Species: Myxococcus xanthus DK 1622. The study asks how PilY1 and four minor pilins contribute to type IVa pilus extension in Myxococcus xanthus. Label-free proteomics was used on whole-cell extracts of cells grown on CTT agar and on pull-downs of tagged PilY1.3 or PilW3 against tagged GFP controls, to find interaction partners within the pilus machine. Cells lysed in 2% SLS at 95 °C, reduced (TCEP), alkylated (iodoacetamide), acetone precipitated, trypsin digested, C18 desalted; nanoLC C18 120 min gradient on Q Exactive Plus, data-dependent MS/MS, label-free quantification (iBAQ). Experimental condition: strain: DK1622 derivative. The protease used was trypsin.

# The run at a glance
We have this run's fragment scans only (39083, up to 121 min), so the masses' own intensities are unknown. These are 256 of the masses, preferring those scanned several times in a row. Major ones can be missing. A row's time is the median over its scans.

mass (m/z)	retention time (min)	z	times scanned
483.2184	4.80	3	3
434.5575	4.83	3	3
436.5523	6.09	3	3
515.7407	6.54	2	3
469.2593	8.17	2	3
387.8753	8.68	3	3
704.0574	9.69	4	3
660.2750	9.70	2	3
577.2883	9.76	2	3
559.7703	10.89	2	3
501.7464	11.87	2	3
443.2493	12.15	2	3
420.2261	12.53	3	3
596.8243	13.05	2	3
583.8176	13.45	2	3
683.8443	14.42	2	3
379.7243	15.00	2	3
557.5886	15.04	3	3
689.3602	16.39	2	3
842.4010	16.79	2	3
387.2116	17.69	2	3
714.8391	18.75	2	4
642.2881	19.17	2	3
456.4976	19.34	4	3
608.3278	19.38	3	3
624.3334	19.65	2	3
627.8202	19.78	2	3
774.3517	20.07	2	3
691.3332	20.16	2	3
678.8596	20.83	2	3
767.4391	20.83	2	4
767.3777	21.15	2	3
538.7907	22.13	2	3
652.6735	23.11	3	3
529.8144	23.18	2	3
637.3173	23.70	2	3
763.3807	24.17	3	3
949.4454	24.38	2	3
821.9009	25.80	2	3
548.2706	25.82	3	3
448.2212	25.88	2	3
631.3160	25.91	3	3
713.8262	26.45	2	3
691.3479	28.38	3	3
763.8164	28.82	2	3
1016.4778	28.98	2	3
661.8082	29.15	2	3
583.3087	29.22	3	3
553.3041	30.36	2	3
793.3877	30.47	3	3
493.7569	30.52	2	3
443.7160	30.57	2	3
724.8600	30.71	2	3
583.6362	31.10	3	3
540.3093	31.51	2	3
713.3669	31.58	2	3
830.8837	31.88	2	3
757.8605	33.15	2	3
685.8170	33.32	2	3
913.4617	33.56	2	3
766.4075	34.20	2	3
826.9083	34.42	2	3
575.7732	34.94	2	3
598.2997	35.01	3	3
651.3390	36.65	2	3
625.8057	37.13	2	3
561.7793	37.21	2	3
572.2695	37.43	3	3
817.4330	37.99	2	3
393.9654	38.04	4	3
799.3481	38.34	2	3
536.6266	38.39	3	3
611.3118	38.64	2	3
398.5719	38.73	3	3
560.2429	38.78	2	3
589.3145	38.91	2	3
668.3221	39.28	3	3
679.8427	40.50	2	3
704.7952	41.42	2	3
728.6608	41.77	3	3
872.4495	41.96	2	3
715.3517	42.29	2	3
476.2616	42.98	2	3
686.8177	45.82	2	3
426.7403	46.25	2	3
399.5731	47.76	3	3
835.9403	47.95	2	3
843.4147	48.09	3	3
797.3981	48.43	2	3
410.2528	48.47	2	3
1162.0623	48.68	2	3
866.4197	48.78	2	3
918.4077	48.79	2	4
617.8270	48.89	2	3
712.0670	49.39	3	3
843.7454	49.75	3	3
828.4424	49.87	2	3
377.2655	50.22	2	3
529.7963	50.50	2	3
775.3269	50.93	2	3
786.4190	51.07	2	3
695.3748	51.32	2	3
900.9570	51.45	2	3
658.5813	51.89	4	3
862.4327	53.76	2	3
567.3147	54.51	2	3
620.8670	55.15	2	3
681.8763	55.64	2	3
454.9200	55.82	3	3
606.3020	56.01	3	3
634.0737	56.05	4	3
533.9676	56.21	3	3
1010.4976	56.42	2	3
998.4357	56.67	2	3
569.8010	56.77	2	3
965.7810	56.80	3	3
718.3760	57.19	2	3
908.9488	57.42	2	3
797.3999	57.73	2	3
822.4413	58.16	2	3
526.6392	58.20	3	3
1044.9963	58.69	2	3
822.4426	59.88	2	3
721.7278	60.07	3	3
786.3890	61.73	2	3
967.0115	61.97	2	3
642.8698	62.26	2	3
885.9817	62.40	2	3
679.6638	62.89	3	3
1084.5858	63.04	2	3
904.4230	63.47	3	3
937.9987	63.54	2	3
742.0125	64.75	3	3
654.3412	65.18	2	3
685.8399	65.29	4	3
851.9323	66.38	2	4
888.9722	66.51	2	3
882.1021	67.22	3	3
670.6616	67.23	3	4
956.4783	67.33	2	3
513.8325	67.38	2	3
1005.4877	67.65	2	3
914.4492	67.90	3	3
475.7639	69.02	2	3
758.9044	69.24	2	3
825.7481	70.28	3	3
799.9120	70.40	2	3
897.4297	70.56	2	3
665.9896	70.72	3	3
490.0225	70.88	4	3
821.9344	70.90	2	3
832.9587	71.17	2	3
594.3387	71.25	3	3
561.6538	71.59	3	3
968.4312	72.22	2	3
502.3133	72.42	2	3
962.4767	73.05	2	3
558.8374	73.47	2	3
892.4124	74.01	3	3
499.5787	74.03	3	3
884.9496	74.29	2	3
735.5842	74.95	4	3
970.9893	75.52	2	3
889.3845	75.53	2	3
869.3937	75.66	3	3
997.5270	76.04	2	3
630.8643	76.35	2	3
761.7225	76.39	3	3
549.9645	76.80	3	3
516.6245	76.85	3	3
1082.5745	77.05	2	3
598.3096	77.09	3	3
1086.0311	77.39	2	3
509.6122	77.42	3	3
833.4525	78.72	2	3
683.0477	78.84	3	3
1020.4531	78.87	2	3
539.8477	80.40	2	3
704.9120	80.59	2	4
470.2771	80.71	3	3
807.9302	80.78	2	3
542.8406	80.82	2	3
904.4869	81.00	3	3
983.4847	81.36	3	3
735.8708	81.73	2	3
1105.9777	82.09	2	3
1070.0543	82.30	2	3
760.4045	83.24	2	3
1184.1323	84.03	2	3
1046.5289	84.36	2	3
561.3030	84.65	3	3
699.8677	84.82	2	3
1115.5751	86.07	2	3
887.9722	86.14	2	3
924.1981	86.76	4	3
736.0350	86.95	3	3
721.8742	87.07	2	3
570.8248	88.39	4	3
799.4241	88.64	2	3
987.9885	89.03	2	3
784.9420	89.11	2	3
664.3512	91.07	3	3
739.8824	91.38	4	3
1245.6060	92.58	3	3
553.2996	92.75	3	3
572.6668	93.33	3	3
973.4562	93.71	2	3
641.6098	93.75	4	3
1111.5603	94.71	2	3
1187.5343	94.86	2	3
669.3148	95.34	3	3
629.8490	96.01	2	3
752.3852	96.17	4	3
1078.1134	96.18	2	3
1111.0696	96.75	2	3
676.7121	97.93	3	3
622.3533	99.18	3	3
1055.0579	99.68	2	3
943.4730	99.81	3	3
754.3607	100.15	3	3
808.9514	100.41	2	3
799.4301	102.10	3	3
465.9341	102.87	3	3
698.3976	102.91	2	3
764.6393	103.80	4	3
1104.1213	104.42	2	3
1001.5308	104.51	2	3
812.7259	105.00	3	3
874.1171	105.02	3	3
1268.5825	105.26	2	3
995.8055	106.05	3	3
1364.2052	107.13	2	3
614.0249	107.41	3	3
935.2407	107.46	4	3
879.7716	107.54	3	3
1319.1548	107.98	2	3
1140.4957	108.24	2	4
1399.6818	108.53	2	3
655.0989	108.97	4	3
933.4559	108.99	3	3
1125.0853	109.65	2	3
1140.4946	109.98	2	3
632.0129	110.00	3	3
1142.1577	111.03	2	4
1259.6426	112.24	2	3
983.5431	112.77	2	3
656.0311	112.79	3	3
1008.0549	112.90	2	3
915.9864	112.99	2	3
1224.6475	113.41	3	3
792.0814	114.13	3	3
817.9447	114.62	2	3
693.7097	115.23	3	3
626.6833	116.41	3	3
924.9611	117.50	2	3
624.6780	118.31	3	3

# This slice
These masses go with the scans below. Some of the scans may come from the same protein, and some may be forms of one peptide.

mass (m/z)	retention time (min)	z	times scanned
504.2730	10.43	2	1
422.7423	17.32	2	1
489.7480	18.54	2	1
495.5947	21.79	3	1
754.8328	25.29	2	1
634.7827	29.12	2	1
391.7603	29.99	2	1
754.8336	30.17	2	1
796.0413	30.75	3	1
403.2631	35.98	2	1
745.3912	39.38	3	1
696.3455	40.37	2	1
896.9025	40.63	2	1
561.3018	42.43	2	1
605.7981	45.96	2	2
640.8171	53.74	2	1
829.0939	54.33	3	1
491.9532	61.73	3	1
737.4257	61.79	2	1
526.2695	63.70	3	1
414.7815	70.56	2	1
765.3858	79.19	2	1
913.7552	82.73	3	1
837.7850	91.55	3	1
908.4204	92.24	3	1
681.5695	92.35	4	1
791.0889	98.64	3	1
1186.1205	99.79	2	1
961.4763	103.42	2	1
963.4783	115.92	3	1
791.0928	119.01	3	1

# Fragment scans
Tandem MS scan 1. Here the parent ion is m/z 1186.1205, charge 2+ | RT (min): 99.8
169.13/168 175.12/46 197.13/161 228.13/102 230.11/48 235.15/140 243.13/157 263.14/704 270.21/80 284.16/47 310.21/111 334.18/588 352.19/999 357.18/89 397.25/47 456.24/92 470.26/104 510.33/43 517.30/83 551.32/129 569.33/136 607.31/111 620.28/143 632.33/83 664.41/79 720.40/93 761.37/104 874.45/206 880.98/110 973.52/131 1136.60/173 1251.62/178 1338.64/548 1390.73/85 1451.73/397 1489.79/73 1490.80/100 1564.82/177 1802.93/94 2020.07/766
Annotated peaks:
607.31  y5
720.40  y6 +I
1390.73  y13
1489.79  y14 +V
1802.93  y17 +GQQ
243.13  b2 +IE
470.26  b4 +VQ
569.33  b5 +V
551.32  b5-H2O
1490.80  y14 M+1
Proposed peptide: IEVQVGQQVNAGDTLVILESMK, high, 90%
Protein: Biotin/lipoic acid binding domain protein (MXAN_5594, Q1D0U0)

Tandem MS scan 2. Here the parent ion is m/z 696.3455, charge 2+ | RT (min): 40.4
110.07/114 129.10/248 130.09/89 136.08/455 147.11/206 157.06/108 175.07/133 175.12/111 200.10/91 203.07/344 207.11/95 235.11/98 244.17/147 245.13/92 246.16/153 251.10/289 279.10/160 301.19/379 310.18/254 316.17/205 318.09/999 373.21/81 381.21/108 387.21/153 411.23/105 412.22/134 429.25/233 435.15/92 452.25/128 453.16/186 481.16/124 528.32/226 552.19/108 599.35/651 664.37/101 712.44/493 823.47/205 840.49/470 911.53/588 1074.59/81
Annotated peaks:
147.11  y1 +K
244.17  y2 +P
301.19  y3 +G
429.25  y4 +Q
528.32  y5 +V
599.35  y6 +A
712.44  y7 +I
840.49  y8 +Q
911.53  y9 +A
1074.59  y10 +Y
203.07  b2 +SD
318.09  b3 +D
481.16  b4 +Y
552.19  b5 +A
129.10  y1-H2O
130.09  y1-NH3
411.23  y4-H2O
412.22  y4-NH3
823.47  y8-NH3
175.07  a2
453.16  a4
200.10  internal-AQ
207.11  internal-YA-CO
235.11  internal-YA
251.10  internal-DY-CO
279.10  internal-DY
136.08  Y immonium
Proposed peptide: SDDYAQIAVQGPK, very high, 99%
Protein: Aminomethyltransferase (gcvT, Q1D7X4)

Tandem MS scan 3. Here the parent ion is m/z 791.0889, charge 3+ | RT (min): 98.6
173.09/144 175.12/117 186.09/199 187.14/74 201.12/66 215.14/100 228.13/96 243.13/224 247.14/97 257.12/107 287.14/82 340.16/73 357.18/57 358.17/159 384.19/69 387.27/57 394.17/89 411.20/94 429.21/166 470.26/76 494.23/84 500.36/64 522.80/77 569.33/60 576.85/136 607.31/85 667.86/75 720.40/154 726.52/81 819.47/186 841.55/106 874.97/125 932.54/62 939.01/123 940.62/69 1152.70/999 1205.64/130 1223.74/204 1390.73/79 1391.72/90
The same neutral mass as scan 1, at another charge. Shared peaks include scan 1's b2, b4, b5, y5, y6 and y13.
Annotated peaks:
494.23  y4
607.31  y5 +L
720.40  y6 +I
819.47  y7 +V
932.54  y8 +L
1205.64  y11 +GDT
1390.73  y13 +NA
243.13  b2 +IE
470.26  b4 +VQ
569.33  b5 +V
215.14  a2
357.18  internal-EVQ
Proposed peptide: IEVQVGQQVNAGDTLVILESMK, high, 90%
Protein: Biotin/lipoic acid binding domain protein (MXAN_5594, Q1D0U0)

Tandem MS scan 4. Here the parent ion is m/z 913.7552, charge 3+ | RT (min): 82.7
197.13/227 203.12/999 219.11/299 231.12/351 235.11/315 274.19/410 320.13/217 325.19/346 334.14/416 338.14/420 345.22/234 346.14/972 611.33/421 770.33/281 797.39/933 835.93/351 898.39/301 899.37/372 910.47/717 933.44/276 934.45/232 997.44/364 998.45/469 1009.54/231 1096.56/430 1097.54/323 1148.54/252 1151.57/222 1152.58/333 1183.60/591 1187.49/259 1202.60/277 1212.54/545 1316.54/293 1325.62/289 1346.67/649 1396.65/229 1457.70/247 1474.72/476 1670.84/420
Annotated peaks:
274.19  y2 +VR
345.22  y3 +A
611.33  y5 +HE
797.39  y7 +GE
910.47  y8 +I
1009.54  y9 +V
1096.56  y10 +S
1183.60  y11 +S
1346.67  y12 +Y
1474.72  y13 +Q
1670.84  y15 +PV
835.93  y15^2+
231.12  b2 +MV
346.14  b3 +D
1457.70  y13-NH3
203.12  a2
197.13  internal-PV
219.11  internal-FA
320.13  internal-HEA-H2O
325.19  internal-PVQ
334.14  internal-DFA
338.14  internal-HEA
Proposed peptide: MVDFAGWDM[Oxidation]PVQYSSVIGEHEAVR, very high, 98%
Protein: Aminomethyltransferase (gcvT, Q1D7X4)

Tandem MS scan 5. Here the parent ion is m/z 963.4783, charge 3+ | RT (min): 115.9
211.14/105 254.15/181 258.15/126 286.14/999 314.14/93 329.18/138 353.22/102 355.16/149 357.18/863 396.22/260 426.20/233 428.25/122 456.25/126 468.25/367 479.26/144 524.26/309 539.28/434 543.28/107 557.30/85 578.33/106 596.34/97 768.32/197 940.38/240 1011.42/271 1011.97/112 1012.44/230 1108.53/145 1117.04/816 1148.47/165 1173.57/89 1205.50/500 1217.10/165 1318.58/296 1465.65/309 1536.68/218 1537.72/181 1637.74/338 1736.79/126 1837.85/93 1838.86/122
Annotated peaks:
524.26  y3 +WYR
768.32  y5 +ED
940.38  y7 +GD
1011.42  y8 +A
1148.47  y9 +H
1205.50  y10 +G
1318.58  y11 +L
1465.65  y12 +F
1536.68  y13 +A
1637.74  y14 +T
1736.79  y15 +V
1837.85  y16 +T
1011.97  y18^2+ +GQ
1117.04  y20^2+ +PL
1173.57  y21^2+ +L
1217.10  y22^2+ +S
286.14  b3 +AVD
357.18  b4 +A
456.25  b5 +V
543.28  b6 +S
1108.53  y20-NH3^2+
258.15  a3
329.18  a4
428.25  a5
211.14  internal-LP
396.22  internal-PLGQ
596.34  internal-PLGQTV
1838.86  y16 M+1
Proposed peptide: AVDAVSLPLGQTVTAFLGHAGDEDWYR, very high, 99%
Protein: Uncharacterized protein (MXAN_4912, Q1D2Q4)

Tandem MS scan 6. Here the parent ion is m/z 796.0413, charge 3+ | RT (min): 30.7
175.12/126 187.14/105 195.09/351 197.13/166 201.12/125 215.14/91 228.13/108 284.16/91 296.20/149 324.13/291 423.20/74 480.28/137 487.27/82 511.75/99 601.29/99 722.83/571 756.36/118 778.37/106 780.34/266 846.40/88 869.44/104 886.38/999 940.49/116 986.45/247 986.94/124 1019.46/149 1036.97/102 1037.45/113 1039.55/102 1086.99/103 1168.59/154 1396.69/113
Annotated peaks:
175.12  y1 +R
601.29  y10^2+
722.83  y13^2+ +GGE
780.34  y14^2+ +N[Deamidated]
886.38  y16^2+ +PD
986.45  y18^2+ +TV
1036.97  y19^2+ +T
215.14  b2 +IT
197.13  b2-H2O
296.20  b3-H2O
187.14  a2
201.12  internal-TV
Proposed peptide: ITVTTVPDN[Deamidated]GGEEREPNNTADR, high, 90%
Protein: Uncharacterized protein (MXAN_4912, Q1D2Q4)

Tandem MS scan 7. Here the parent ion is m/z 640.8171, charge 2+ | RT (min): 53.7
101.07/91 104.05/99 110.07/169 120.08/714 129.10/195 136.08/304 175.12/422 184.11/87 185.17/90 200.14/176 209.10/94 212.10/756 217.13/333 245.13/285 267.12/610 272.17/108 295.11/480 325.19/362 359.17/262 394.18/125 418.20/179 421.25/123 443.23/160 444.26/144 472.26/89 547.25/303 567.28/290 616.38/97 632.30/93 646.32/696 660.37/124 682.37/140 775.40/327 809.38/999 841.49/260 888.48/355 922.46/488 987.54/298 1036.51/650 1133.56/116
Annotated peaks:
175.12  y1 +R
418.20  y3 +NE
547.25  y4 +E
646.32  y5 +V
809.38  y6 +Y
922.46  y7 +L
1036.51  y8 +N
1133.56  y9 +P
567.28  y9^2+
245.13  b2 +FP
359.17  b3 +N
472.26  b4 +L
217.13  a2
444.26  a4
632.30  prec-NH3^2+
184.11  internal-PN-CO
212.10  internal-PN
325.19  internal-PNL
120.08  F immonium
136.08  Y immonium
Proposed peptide: FPNLYVENER, very high, 99%
Protein: Uncharacterized protein (MXAN_4912, Q1D2Q4)
Likely co-fragmented peptide: HAVIFGGVGQNPQVQTLR [z=3] - b2 209.10, b4 421.25, y5 616.38, b7 682.37, y7 841.49

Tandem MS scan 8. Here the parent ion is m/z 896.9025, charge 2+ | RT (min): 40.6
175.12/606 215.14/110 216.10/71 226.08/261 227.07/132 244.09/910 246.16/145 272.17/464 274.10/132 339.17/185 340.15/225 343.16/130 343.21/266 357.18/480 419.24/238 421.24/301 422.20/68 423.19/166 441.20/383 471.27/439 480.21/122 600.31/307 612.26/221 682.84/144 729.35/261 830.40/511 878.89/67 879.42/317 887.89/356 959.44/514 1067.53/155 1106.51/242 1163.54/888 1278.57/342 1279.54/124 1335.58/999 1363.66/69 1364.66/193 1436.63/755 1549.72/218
Annotated peaks:
175.12  y1 +R
272.17  y2 +P
343.21  y3 +A
471.27  y5 +GA
600.31  y6 +E
729.35  y7 +E
830.40  y8 +T
959.44  y9 +E
1106.51  y10 +F
1163.54  y11 +G
1278.57  y12 +D
1335.58  y13 +G
1436.63  y14 +T
1549.72  y15 +L
244.09  b2 +QD
357.18  b3 +L
226.08  b2-H2O
227.07  b2-NH3
339.17  b3-H2O
340.15  b3-NH3
441.20  b4-NH3
612.26  b6-H2O
216.10  a2
887.89  prec-H2O^2+
215.14  internal-LT
274.10  internal-TGD
Proposed peptide: QDLTGDGFETEEGAAPR, very high, 99%
Protein: Uncharacterized protein (MXAN_4912, Q1D2Q4) (or a close relative)

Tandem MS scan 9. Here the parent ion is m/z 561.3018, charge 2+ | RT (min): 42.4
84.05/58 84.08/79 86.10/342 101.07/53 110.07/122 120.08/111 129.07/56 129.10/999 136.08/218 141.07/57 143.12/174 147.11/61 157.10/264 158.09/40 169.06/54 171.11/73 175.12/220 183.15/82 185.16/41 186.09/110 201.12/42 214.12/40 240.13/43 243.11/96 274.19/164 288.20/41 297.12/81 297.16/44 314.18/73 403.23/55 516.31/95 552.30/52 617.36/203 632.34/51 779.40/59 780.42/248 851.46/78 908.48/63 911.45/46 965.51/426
Annotated peaks:
175.12  y1 +R
274.19  y2 +V
403.23  y3 +E
516.31  y4 +L
617.36  y5 +T
780.42  y6 +Y
851.46  y7 +A
908.48  y8 +G
965.51  y9 +G
157.10  b2 +GV
214.12  b3 +G
158.09  y1-NH3
129.10  a2
552.30  prec-H2O^2+
101.07  internal-GA-CO
129.07  internal-GA
186.09  internal-GGA
84.05  E-H2O immonium
86.10  L/I immonium
136.08  Y immonium
Proposed peptide: GVGGAYTLEVR, very high, 99%
Protein: Uncharacterized protein (MXAN_4912, Q1D2Q4)

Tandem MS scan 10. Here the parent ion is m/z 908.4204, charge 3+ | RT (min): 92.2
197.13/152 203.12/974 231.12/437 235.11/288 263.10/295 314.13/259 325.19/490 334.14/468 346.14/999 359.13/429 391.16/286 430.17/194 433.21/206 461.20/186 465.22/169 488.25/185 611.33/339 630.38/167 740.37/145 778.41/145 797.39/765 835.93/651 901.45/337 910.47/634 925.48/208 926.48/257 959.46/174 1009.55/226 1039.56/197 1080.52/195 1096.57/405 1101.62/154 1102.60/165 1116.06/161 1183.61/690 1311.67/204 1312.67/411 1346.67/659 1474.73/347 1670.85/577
Relative to scan 4, the neutral mass is about 16.00 Da lighter. The peaks in common include that scan's y8, y9, y10, y11, y12, y13, y15 and y15^2+.
Annotated peaks:
611.33  y5
740.37  y6 +E
797.39  y7 +G
910.47  y8 +I
1009.55  y9 +V
1096.57  y10 +S
1183.61  y11 +S
1346.67  y12 +Y
1474.73  y13 +Q
1670.85  y15 +PV
835.93  y15^2+
901.45  y16^2+ +M
1080.52  y19^2+ +GWD
231.12  b2 +MV
346.14  b3 +D
203.12  a2
197.13  internal-PV
235.11  internal-DF-CO
263.10  internal-DF
325.19  internal-PVQ
334.14  internal-DFA
359.13  internal-GWD
391.16  internal-DFAG
430.17  internal-AGWD
433.21  internal-VDFA
488.25  internal-PVQY
Proposed peptide: MVDFAGWDMPVQYSSVIGEHEAVR, high, 90%
Protein: Aminomethyltransferase (gcvT, Q1D7X4)

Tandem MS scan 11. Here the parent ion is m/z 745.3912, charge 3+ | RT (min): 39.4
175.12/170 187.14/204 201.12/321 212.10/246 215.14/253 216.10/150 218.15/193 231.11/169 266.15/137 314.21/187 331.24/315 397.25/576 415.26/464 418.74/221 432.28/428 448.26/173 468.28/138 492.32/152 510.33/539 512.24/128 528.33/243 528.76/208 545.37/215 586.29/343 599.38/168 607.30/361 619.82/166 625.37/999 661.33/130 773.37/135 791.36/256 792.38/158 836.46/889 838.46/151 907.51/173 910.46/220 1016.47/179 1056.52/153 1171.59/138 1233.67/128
Annotated peaks:
218.15  y2 +AK
625.37  y7
836.46  y9 +PN
418.74  y9^2+
907.51  y10 +A
791.36  b8
1056.52  b11 +PPA
528.76  b11^2+
201.12  y2-NH3
773.37  b8-H2O
619.82  b13-H2O^2+
212.10  internal-PGG
266.15  internal-PPA
Proposed peptide: GPHTPTAEPPAVTAAPNPPGGVAK, high, 90%
Protein: diguanylate cyclase (MXAN_2997, Q1D817)

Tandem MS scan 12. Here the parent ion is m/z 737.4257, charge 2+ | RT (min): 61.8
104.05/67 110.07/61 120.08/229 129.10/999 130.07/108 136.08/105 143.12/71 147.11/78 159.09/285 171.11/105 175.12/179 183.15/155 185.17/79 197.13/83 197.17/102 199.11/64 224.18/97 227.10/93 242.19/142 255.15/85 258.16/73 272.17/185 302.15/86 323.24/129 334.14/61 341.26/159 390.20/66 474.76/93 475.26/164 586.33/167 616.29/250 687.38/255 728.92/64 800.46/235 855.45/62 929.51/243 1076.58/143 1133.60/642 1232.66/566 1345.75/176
Annotated peaks:
175.12  y1 +R
272.17  y2 +P
586.33  y6
687.38  y7 +T
800.46  y8 +L
929.51  y9 +E
1076.58  y10 +F
1133.60  y11 +G
1232.66  y12 +V
1345.75  y13 +L
242.19  b2 +KL
341.26  b3 +V
255.15  y2-NH3
224.18  b2-H2O
323.24  b3-H2O
143.12  internal-GI-CO
171.11  internal-GI
334.14  internal-GFE
390.20  internal-FEL
120.08  F immonium
Proposed peptide: KLVGFELTGSGIPR, very high, 99%
Protein: Aminomethyltransferase (gcvT, Q1D7X4)

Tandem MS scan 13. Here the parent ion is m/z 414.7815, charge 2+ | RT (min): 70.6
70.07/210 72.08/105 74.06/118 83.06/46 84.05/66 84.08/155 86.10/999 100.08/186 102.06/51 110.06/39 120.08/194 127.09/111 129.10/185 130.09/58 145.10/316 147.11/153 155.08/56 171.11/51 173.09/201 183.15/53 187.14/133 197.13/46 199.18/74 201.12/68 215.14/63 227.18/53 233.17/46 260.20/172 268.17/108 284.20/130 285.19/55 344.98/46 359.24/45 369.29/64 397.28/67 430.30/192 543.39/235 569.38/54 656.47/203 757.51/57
Annotated peaks:
147.11  y1 +K
260.20  y2 +L
430.30  y4 +GI
543.39  y5 +L
656.47  y6 +L
757.51  y7 +T
173.09  b2 +AT
129.10  y1-H2O
130.09  y1-NH3
155.08  b2-H2O
268.17  b3-H2O
145.10  a2
171.11  internal-LG
187.14  internal-TL-CO
197.13  internal-TL-H2O
199.18  internal-LL-CO
215.14  internal-TL
227.18  internal-LL
284.20  internal-LLG
397.28  internal-LLGI
74.06  T immonium
84.08  K-NH3 immonium
86.10  L/I immonium
Proposed peptide: ATLLGILK, very high, 99%
Protein: Uncharacterized protein (MXAN_4912, Q1D2Q4)

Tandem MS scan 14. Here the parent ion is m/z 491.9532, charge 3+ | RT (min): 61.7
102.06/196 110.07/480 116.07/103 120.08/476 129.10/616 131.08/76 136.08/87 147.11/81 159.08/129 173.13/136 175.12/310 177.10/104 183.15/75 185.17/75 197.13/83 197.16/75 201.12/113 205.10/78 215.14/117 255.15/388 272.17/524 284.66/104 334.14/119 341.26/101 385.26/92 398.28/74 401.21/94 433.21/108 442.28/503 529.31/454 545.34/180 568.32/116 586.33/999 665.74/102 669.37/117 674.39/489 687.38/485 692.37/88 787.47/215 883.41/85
The same neutral mass as scan 12, in a different charge state and at about the same time. Shared peaks include scan 12's b3, y1, y2, y6 and y7.
Annotated peaks:
175.12  y1 +R
272.17  y2 +P
385.26  y3 +I
442.28  y4 +G
529.31  y5 +S
586.33  y6 +G
687.38  y7 +T
341.26  b3 +KLV
398.28  b4 +G
545.34  b5 +F
674.39  b6 +E
787.47  b7 +L
255.15  y2-NH3
568.32  y6-H2O
284.66  y6-H2O^2+
669.37  y7-H2O
131.08  internal-TG-CO
159.08  internal-TG
177.10  internal-GF-CO
197.13  internal-LT-H2O
205.10  internal-GF
215.14  internal-LT
334.14  internal-GFE
433.21  internal-VGFE
102.06  E immonium
120.08  F immonium
Proposed peptide: KLVGFELTGSGIPR, very high, 99%
Protein: Aminomethyltransferase (gcvT, Q1D7X4)

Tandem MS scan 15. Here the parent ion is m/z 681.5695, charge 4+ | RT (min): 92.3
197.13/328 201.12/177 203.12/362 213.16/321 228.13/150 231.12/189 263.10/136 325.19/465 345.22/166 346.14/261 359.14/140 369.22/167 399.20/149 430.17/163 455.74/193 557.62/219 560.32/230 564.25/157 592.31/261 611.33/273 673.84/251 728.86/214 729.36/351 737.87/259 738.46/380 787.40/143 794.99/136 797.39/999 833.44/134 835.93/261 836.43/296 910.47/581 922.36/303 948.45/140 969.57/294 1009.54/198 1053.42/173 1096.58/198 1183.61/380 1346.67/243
The same neutral mass as scan 10, in a different charge state and at about the same time. Shared peaks include that scan's y5, y7, y8, y9, y10, y11, y12 and y15^2+.
Annotated peaks:
345.22  y3 +AVR
611.33  y5 +HE
797.39  y7 +GE
399.20  y7^2+
910.47  y8 +I
455.74  y8^2+
1009.54  y9 +V
1096.58  y10 +S
1183.61  y11 +S
592.31  y11^2+
1346.67  y12 +Y
673.84  y12^2+
737.87  y13^2+ +Q
787.40  y14^2+ +V
835.93  y15^2+ +P
557.62  y15^3+
231.12  b2 +MV
346.14  b3 +D
564.25  b5 +FA
1053.42  b9
728.86  y13-H2O^2+
729.36  y13-NH3^2+
203.12  a2
197.13  internal-PV
213.16  internal-VI
228.13  internal-VQ
263.10  internal-DF
325.19  internal-PVQ
359.14  internal-GWD
430.17  internal-AGWD
836.43  y15^2+ M+1
Proposed peptide: MVDFAGWDMPVQYSSVIGEHEAVR, very high, 99%
Protein: Aminomethyltransferase (gcvT, Q1D7X4)

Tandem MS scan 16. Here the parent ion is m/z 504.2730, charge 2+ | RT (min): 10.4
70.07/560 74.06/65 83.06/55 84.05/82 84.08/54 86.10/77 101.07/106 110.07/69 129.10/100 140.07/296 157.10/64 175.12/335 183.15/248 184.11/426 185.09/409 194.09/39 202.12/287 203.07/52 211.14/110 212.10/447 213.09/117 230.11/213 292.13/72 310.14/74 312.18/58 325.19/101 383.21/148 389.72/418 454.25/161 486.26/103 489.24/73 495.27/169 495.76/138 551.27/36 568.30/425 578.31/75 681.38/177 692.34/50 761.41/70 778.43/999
Annotated peaks:
175.12  y1 +R
312.18  y2 +H
383.21  y3 +A
454.25  y4 +A
568.30  y5 +N
681.38  y6 +L
778.43  y7 +P
389.72  y7^2+
230.11  b2 +QT
551.27  y5-NH3
761.41  y7-NH3
212.10  b2-H2O
213.09  b2-NH3
310.14  b3-NH3
101.07  a1
202.12  a2
495.27  prec-H2O^2+
495.76  prec-NH3^2+
183.15  internal-PL-CO
211.14  internal-PL
325.19  internal-PLN
70.07  P immonium
74.06  T immonium
84.05  Q-NH3 immonium
86.10  L/I immonium
110.07  H immonium
Proposed peptide: QTPLNAAHR, very high, 99%
Protein: Aminomethyltransferase (gcvT, Q1D7X4)

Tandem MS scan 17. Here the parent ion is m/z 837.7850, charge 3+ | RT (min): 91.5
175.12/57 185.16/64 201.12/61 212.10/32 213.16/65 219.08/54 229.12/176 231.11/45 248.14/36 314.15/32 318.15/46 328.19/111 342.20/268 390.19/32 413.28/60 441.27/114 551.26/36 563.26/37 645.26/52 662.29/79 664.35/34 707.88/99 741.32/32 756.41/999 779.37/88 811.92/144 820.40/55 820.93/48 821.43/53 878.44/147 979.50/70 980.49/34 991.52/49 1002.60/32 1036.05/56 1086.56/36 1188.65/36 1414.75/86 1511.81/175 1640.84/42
Annotated peaks:
175.12  y1 +R
1002.60  y9
1188.65  y11 +GE
1414.75  y13 +PE
707.88  y13^2+
1511.81  y14 +P
756.41  y14^2+
1640.84  y15 +E
820.93  y15^2+
979.50  y18^2+ +SMV
1036.05  y19^2+ +L
229.12  b2 +LD
342.20  b3 +L
441.27  b4 +V
811.92  y15-H2O^2+
201.12  a2
413.28  a4
185.16  internal-LV-CO
213.16  internal-LV
219.08  internal-SM
231.11  internal-MV
318.15  internal-SMV
328.19  internal-DLV
821.43  y15^2+ M+1
Proposed peptide: LDLVLSMVEPPEGESGKETVLLR, high, 90%
Protein: Uncharacterized protein (MXAN_4912, Q1D2Q4)

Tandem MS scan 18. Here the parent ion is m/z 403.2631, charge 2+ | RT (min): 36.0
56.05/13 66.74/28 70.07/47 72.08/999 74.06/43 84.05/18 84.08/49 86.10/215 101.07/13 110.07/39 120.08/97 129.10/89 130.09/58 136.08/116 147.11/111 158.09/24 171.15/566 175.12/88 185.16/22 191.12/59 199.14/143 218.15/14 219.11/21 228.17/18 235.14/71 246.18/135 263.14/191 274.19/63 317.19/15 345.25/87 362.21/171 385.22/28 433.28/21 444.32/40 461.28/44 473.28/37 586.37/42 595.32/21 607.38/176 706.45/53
Annotated peaks:
147.11  y1 +K
246.18  y2 +V
345.25  y3 +V
444.32  y4 +V
607.38  y5 +Y
706.45  y6 +V
199.14  b2 +VV
362.21  b3 +Y
461.28  b4 +V
129.10  y1-H2O
130.09  y1-NH3
228.17  y2-H2O
171.15  a2
433.28  a4
235.14  internal-VY-CO
263.14  internal-VY
72.08  V immonium
84.08  K-NH3 immonium
136.08  Y immonium
Proposed peptide: VVYVVVK, very high, 99%
Protein: Uncharacterized protein (MXAN_4912, Q1D2Q4)

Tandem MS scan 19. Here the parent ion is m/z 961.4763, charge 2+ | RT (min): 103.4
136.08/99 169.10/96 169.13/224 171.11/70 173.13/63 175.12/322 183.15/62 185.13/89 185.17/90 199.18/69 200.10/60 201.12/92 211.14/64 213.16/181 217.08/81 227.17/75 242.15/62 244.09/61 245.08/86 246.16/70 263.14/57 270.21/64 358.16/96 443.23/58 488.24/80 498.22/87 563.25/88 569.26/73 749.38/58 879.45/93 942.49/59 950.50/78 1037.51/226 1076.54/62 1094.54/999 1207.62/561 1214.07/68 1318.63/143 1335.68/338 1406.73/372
Annotated peaks:
175.12  y1 +R
246.16  y2 +A
879.45  y7
950.50  y8 +A
1037.51  y9 +S
1094.54  y10 +G
1207.62  y11 +L
1335.68  y12 +Q
1406.73  y13 +A
1076.54  y10-H2O
1318.63  y12-NH3
498.22  b5-H2O
569.26  b6-H2O
171.11  internal-LG
185.13  internal-LA
200.10  internal-AQ
217.08  internal-TD
242.15  internal-QL
245.08  internal-DE
358.16  internal-DEL
Proposed peptide: GTDELAQLGSAFNQMLAR, very high, 99%
Protein: diguanylate cyclase (MXAN_2997, Q1D817)

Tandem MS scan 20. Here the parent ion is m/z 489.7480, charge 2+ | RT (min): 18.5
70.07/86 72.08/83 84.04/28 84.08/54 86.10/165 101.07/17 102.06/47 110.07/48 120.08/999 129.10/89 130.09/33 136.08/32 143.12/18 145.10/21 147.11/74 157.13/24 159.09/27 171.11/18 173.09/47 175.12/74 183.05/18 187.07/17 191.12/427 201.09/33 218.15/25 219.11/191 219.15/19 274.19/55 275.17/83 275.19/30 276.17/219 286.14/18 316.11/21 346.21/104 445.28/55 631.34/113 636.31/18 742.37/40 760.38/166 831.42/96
Annotated peaks:
147.11  y1 +K
218.15  y2 +A
275.17  y3 +G
346.21  y4 +A
445.28  y5 +V
631.34  y7 +GE
760.38  y8 +E
831.42  y9 +A
219.11  b2 +FA
129.10  y1-H2O
130.09  y1-NH3
742.37  y8-H2O
191.12  a2
143.12  internal-VA-CO
171.11  internal-VA
173.09  internal-AE-CO
187.07  internal-EG
201.09  internal-AE
286.14  internal-GEV
316.11  internal-EGE
72.08  V immonium
84.04  E-H2O immonium
84.08  K-NH3 immonium
102.06  E immonium
120.08  F immonium
Proposed peptide: FAEGEVAGAK, very high, 99%
Protein: Aminomethyltransferase (gcvT, Q1D7X4)

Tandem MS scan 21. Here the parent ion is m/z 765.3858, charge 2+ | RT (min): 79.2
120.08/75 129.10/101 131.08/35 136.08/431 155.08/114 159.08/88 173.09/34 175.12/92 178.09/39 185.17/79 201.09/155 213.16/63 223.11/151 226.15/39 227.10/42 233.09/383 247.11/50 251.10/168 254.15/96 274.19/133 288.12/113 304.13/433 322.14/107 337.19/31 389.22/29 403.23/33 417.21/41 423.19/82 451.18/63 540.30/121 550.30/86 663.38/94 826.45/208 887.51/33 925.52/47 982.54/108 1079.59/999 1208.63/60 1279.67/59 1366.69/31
Annotated peaks:
175.12  y1 +R
274.19  y2 +V
403.23  y3 +E
550.30  y4 +F
663.38  y5 +L
826.45  y6 +Y
925.52  y7 +V
982.54  y8 +G
1079.59  y9 +P
540.30  y9^2+
1208.63  y10 +E
1279.67  y11 +A
1366.69  y12 +S
251.10  b2 +YS
322.14  b3 +A
451.18  b4 +E
233.09  b2-H2O
304.13  b3-H2O
223.11  a2
423.19  a4
131.08  internal-SA-CO
155.08  internal-PG
159.08  internal-SA
173.09  internal-AE-CO
201.09  internal-AE
227.10  internal-EP
254.15  internal-PGV
288.12  internal-SAE
417.21  internal-PGVY
120.08  F immonium
136.08  Y immonium
Proposed peptide: YSAEPGVYLFEVR, very high, 99%
Protein: Uncharacterized protein (MXAN_4912, Q1D2Q4)

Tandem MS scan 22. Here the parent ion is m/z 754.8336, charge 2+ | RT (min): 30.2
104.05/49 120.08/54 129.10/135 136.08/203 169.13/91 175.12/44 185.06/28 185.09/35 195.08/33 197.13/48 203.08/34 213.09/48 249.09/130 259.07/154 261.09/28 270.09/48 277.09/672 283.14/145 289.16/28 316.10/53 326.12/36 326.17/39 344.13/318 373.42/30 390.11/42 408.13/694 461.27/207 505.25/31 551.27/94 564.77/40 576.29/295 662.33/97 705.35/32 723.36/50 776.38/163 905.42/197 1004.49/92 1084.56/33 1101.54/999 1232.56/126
Annotated peaks:
461.27  y5
576.29  y6 +D
705.35  y7 +E
776.38  y8 +A
905.42  y9 +E
1004.49  y10 +V
1101.54  y11 +P
551.27  y11^2+
277.09  b2 +M[Oxidation]E
408.13  b3 +M
129.10  y1-H2O
213.09  b2-CH4SO
259.07  b2-H2O
344.13  b3-CH4SO
390.11  b3-H2O
249.09  a2
169.13  internal-PV-CO
197.13  internal-PV
261.09  internal-EM
326.17  internal-PVE
104.05  M immonium
Proposed peptide: M[Oxidation]EMPVEAEDGGTVK, very high, 98%
Protein: Biotin/lipoic acid binding domain protein (MXAN_5594, Q1D0U0)

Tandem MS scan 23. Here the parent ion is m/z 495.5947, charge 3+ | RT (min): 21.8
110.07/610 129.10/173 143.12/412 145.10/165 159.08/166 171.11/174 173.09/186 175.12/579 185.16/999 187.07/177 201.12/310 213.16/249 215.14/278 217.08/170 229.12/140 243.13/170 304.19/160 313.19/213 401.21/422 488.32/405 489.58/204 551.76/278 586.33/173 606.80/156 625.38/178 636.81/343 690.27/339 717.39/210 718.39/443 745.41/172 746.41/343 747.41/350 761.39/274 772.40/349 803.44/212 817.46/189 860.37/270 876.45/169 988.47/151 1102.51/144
Annotated peaks:
175.12  y1 +R
401.21  y3 +PE
586.33  y5 +GK
772.40  y7 +GE
988.47  y9 +SE
1102.51  y10 +N
551.76  y10^2+
636.81  y12^2+ +GI
213.16  b2 +LV
185.16  a2
Proposed peptide: LVGINSEGEGKPER, very high, 99%
Protein: Uncharacterized protein (MXAN_4912, Q1D2Q4)

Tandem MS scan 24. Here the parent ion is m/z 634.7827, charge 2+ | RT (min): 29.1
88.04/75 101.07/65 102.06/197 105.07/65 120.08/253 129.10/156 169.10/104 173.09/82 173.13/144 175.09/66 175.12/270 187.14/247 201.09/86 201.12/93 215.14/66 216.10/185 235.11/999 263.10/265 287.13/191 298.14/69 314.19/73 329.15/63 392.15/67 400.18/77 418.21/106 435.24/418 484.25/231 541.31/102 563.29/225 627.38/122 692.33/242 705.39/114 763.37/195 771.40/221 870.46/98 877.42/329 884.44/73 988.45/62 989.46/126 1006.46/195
Annotated peaks:
175.12  y1 +R
435.24  y3 +PY
563.29  y4 +Q
692.33  y5 +E
763.37  y6 +A
877.42  y7 +N
1006.46  y8 +E
263.10  b2 +DF
392.15  b3 +E
418.21  y3-NH3
988.45  y8-H2O
88.04  a1
235.11  a2
173.09  internal-AE-CO
201.09  internal-AE
101.07  Q immonium
102.06  E immonium
120.08  F immonium
Proposed peptide: DFENAEQPYR, very high, 99%
Protein: Uncharacterized protein (MXAN_4912, Q1D2Q4)
Likely co-fragmented peptide: GGVDAVSTVPPDR [z=2] - b4 329.15, b5 400.18, y4 484.25, y7 771.40, y8 870.46

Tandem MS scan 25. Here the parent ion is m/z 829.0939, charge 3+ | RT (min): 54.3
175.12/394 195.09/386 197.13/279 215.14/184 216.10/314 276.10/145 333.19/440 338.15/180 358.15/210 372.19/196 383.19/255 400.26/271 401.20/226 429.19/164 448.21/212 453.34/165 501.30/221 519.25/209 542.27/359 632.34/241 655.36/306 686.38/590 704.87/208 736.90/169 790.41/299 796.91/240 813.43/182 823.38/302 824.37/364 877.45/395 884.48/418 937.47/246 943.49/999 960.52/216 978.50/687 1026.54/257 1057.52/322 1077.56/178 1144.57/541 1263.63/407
Annotated peaks:
501.30  y5
632.34  y6 +M
790.41  y8 +GT
877.45  y9 +S
978.50  y10 +T
1077.56  y11 +V
1263.63  y13 +GE
195.09  b2 +HG
358.15  b3 +Y
429.19  b4 +A
542.27  b5 +I
655.36  b6 +L
1026.54  b10
704.87  b14^2+
372.19  internal-KDGA
383.19  internal-PVGE
Proposed peptide: HGYAILKDGAPVGEVTSGTMGPTVK, very high, 99%
Protein: Aminomethyltransferase (gcvT, Q1D7X4)

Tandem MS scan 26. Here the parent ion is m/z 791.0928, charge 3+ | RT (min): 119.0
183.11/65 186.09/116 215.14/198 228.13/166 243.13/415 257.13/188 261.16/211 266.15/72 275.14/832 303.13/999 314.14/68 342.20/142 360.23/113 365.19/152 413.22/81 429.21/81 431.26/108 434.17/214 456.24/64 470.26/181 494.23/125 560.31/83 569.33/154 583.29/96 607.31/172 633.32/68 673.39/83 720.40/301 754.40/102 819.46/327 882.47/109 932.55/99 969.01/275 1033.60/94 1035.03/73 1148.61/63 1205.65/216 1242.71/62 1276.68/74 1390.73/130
Same precursor as scan 3, but 20 min later. Recurring here: scan 3's b5, y4, y5, y6, y7, y8, y11 and y13.
Annotated peaks:
365.19  y3 +SMK
494.23  y4 +E
607.31  y5 +L
720.40  y6 +I
819.46  y7 +V
932.55  y8 +L
1033.60  y9 +T
1205.65  y11 +GD
1276.68  y12 +A
1390.73  y13 +N
243.13  b2 +IE
342.20  b3 +V
470.26  b4 +Q
569.33  b5 +V
882.47  b8 +GQQ
215.14  a2
186.09  internal-GQ
228.13  internal-VQ
413.22  internal-QVGQ
456.24  internal-EVQV
Proposed peptide: IEVQVGQQVNAGDTLVILESMK, very high, 99%
Protein: Biotin/lipoic acid binding domain protein (MXAN_5594, Q1D0U0)

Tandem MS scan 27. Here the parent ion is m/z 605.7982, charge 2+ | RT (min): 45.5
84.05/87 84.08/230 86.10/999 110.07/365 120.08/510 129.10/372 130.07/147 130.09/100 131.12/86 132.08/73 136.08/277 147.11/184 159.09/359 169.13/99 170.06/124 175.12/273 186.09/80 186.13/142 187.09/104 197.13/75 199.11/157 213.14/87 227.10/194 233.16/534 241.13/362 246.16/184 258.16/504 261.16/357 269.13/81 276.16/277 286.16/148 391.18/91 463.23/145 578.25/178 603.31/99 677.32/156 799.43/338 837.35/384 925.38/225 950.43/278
Annotated peaks:
175.12  y1 +R
463.23  y4 +SSN
578.25  y5 +N[Deamidated]
677.32  y6 +V
837.35  y7 +C[Carbamidomethyl]
950.43  y8 +I
261.16  b2 +IF
233.16  a2
86.10  L/I immonium
120.08  F immonium
Proposed peptide: IFIC[Carbamidomethyl]VN[Deamidated]SSNR, high, 95%
Protein: Aminomethyltransferase (gcvT, Q1D7X4)

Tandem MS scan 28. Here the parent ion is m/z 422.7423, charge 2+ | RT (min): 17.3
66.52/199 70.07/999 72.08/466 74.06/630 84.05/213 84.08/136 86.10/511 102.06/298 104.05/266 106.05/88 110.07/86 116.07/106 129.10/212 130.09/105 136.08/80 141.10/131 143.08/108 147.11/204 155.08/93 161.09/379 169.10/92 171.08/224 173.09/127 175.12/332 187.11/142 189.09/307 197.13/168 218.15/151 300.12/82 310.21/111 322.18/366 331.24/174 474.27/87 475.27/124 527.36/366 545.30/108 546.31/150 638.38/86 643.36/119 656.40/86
Annotated peaks:
147.11  y1 +K
218.15  y2 +A
331.24  y3 +L
527.36  y5 +PV
656.40  y6 +E
189.09  b2 +TS
129.10  y1-H2O
130.09  y1-NH3
638.38  y6-H2O
171.08  b2-H2O
300.12  b3-H2O
74.06  a1
161.09  a2
197.13  internal-PV
310.21  internal-PVL
70.07  P immonium
72.08  V immonium
84.05  E-H2O immonium
84.08  K-NH3 immonium
86.10  L/I immonium
102.06  E immonium
Proposed peptide: TSEPVLAK, very high, 99%
Protein: Uncharacterized protein (MXAN_4912, Q1D2Q4)

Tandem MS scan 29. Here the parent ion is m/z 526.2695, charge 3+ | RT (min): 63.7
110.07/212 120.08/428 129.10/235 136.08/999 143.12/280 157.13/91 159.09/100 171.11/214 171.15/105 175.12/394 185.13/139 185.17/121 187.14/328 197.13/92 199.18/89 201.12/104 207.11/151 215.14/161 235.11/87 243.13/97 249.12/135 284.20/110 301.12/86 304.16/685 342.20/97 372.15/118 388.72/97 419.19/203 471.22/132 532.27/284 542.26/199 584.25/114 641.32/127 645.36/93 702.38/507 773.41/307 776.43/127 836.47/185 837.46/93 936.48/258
Annotated peaks:
175.12  y1 +R
304.16  y2 +E
419.19  y3 +D
532.27  y4 +L
645.36  y5 +L
702.38  y6 +G
773.41  y7 +A
936.48  y8 +Y
171.11  b2 +VA
471.22  b5 +DGQ
542.26  b6 +A
641.32  b7 +V
143.12  a2
207.11  internal-YA-CO
235.11  internal-YA
284.20  internal-GLL
301.12  internal-DGQ
342.20  internal-LLD
372.15  internal-ADGQ
136.08  Y immonium
Proposed peptide: VADGQAVYAGLLDER, very high, 99%
Protein: Aminomethyltransferase (gcvT, Q1D7X4)

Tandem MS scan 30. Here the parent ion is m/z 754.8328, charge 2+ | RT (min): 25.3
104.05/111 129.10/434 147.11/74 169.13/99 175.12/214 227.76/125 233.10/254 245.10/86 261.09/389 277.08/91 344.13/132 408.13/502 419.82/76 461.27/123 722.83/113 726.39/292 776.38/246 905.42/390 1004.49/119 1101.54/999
The same precursor as scan 22, but 5 min earlier. A modification may sit on another residue here, which would move the fragments between the two sites. Shared peaks include that scan's b3, y5, y8, y9, y10 and y11.
Annotated peaks:
147.11  y1 +K
461.27  y5
776.38  y8 +AED
905.42  y9 +E
1004.49  y10 +V
1101.54  y11 +P
261.09  b2 +ME
408.13  b3 +M[Oxidation]
129.10  y1-H2O
344.13  b3-CH4SO
233.10  a2
245.10  internal-M[Oxidation]P
277.08  internal-EM[Oxidation]
104.05  M immonium
Proposed peptide: MEM[Oxidation]PVEAEDGGTVK, high, 85% or M[Oxidation]EMPVEAEDGGTVK, very low, 10%
Protein: Biotin/lipoic acid binding domain protein (MXAN_5594, Q1D0U0)

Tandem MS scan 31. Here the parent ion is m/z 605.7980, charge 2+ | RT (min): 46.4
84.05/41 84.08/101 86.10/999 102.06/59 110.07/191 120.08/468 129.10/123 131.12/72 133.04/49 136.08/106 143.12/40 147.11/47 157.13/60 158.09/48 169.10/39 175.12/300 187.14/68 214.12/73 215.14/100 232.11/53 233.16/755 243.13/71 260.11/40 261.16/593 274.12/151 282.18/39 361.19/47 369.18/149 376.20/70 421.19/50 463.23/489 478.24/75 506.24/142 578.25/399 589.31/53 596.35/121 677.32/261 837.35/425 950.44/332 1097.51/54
Same precursor as scan 27. The peaks in common include scan 27's b2, y1, y4, y5, y6, y7 and y8.
Annotated peaks:
175.12  y1 +R
376.20  y3 +SN
463.23  y4 +S
578.25  y5 +N[Deamidated]
677.32  y6 +V
837.35  y7 +C[Carbamidomethyl]
950.44  y8 +I
1097.51  y9 +F
261.16  b2 +IF
158.09  y1-NH3
233.16  a2
232.11  internal-C[Carbamidomethyl]V-CO
260.11  internal-C[Carbamidomethyl]V
274.12  internal-IC[Carbamidomethyl]
421.19  internal-FIC[Carbamidomethyl]
86.10  L/I immonium
120.08  F immonium
133.04  C(cam) immonium
Proposed peptide: IFIC[Carbamidomethyl]VN[Deamidated]SSNR, very high, 99%
Protein: Aminomethyltransferase (gcvT, Q1D7X4)

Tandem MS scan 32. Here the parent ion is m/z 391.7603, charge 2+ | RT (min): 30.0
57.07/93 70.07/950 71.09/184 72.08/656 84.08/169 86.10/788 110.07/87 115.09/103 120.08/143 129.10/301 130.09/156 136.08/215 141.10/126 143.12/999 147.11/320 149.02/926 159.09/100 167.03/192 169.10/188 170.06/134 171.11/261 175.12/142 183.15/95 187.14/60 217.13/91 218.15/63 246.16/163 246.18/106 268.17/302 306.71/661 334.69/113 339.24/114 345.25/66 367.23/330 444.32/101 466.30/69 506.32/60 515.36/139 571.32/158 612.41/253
Annotated peaks:
147.11  y1 +K
246.18  y2 +V
345.25  y3 +V
444.32  y4 +V
515.36  y5 +A
612.41  y6 +P
306.71  y6^2+
171.11  b2 +AV
268.17  b3 +P
129.10  y1-H2O
130.09  y1-NH3
143.12  a2
141.10  internal-PA-CO
169.10  internal-PA
367.23  internal-VPAV
466.30  internal-PAVVV
70.07  P immonium
72.08  V immonium
84.08  K-NH3 immonium
Proposed peptide: AVPAVVVK, very high, 99%
Protein: Aminomethyltransferase (gcvT, Q1D7X4)

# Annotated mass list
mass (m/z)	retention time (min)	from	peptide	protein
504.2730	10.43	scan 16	QTPLNAAHR	gcvT
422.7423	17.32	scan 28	TSEPVLAK	Uncharacterized protein (Q1D2Q4)
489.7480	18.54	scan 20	FAEGEVAGAK	gcvT
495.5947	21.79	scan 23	LVGINSEGEGKPER	Uncharacterized protein (Q1D2Q4)
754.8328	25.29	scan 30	MEM[Oxidation]PVEAEDGGTVK (site uncertain)	Biotin/lipoic acid binding domain protein (Q1D0U0)
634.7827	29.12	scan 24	DFENAEQPYR	Uncharacterized protein (Q1D2Q4)
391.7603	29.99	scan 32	AVPAVVVK	gcvT
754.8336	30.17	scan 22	M[Oxidation]EMPVEAEDGGTVK	Biotin/lipoic acid binding domain protein (Q1D0U0)
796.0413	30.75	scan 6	ITVTTVPDN[Deamidated]GGEEREPNNTADR	Uncharacterized protein (Q1D2Q4)
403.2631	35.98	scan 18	VVYVVVK	Uncharacterized protein (Q1D2Q4)
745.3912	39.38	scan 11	GPHTPTAEPPAVTAAPNPPGGVAK	diguanylate cyclase (Q1D817)
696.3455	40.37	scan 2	SDDYAQIAVQGPK	gcvT
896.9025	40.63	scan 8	QDLTGDGFETEEGAAPR	Uncharacterized protein (Q1D2Q4) (or a close relative)
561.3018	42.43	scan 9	GVGGAYTLEVR	Uncharacterized protein (Q1D2Q4)
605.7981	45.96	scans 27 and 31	IFIC[Carbamidomethyl]VN[Deamidated]SSNR	gcvT
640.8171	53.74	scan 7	FPNLYVENER	Uncharacterized protein (Q1D2Q4)
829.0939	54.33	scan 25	HGYAILKDGAPVGEVTSGTMGPTVK	gcvT
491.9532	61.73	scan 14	KLVGFELTGSGIPR	gcvT
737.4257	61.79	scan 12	KLVGFELTGSGIPR	gcvT
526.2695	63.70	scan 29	VADGQAVYAGLLDER	gcvT
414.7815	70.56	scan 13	ATLLGILK	Uncharacterized protein (Q1D2Q4)
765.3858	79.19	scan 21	YSAEPGVYLFEVR	Uncharacterized protein (Q1D2Q4)
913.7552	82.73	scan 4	MVDFAGWDM[Oxidation]PVQYSSVIGEHEAVR	gcvT
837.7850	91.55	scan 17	LDLVLSMVEPPEGESGKETVLLR	Uncharacterized protein (Q1D2Q4)
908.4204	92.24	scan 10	MVDFAGWDMPVQYSSVIGEHEAVR	gcvT
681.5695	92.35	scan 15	MVDFAGWDMPVQYSSVIGEHEAVR	gcvT
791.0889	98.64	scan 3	IEVQVGQQVNAGDTLVILESMK	Biotin/lipoic acid binding domain protein (Q1D0U0)
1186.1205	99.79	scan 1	IEVQVGQQVNAGDTLVILESMK	Biotin/lipoic acid binding domain protein (Q1D0U0)
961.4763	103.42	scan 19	GTDELAQLGSAFNQMLAR	diguanylate cyclase (Q1D817)
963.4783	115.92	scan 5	AVDAVSLPLGQTVTAFLGHAGDEDWYR	Uncharacterized protein (Q1D2Q4)
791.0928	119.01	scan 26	IEVQVGQQVNAGDTLVILESMK	Biotin/lipoic acid binding domain protein (Q1D0U0)

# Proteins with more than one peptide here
- Scans 1, 3, 22, 26 and 30: 2 peptides of Biotin/lipoic acid binding domain protein (MXAN_5594, Q1D0U0). These scans cover residues 15-50 of its 70 residues.
- Scans 2, 4, 10, 12, 14, 15, 16, 20, 25, 27, 29, 31 and 32: 9 peptides of Aminomethyltransferase (gcvT, Q1D7X4). These scans cover residues 6-14, 20-43, 79-93, 110-119, 139-151, 172-181, 283-321 and 348-355 of its 362 residues.
- Scans 5, 6, 7, 8, 9, 13, 17, 18, 21, 23, 24 and 28: 12 peptides of Uncharacterized protein (MXAN_4912, Q1D2Q4). These scans cover residues 109-132, 142-152, 168-194, 289-305, 433-439, 509-516, 525-547, 586-617, 655-662 and 697-709 of its 730 residues. 1 of the peptides could also come from a close relative.
- Scans 11 and 19: 2 peptides of diguanylate cyclase (MXAN_2997, Q1D817). These scans cover residues 228-245 and 621-644 of its 645 residues.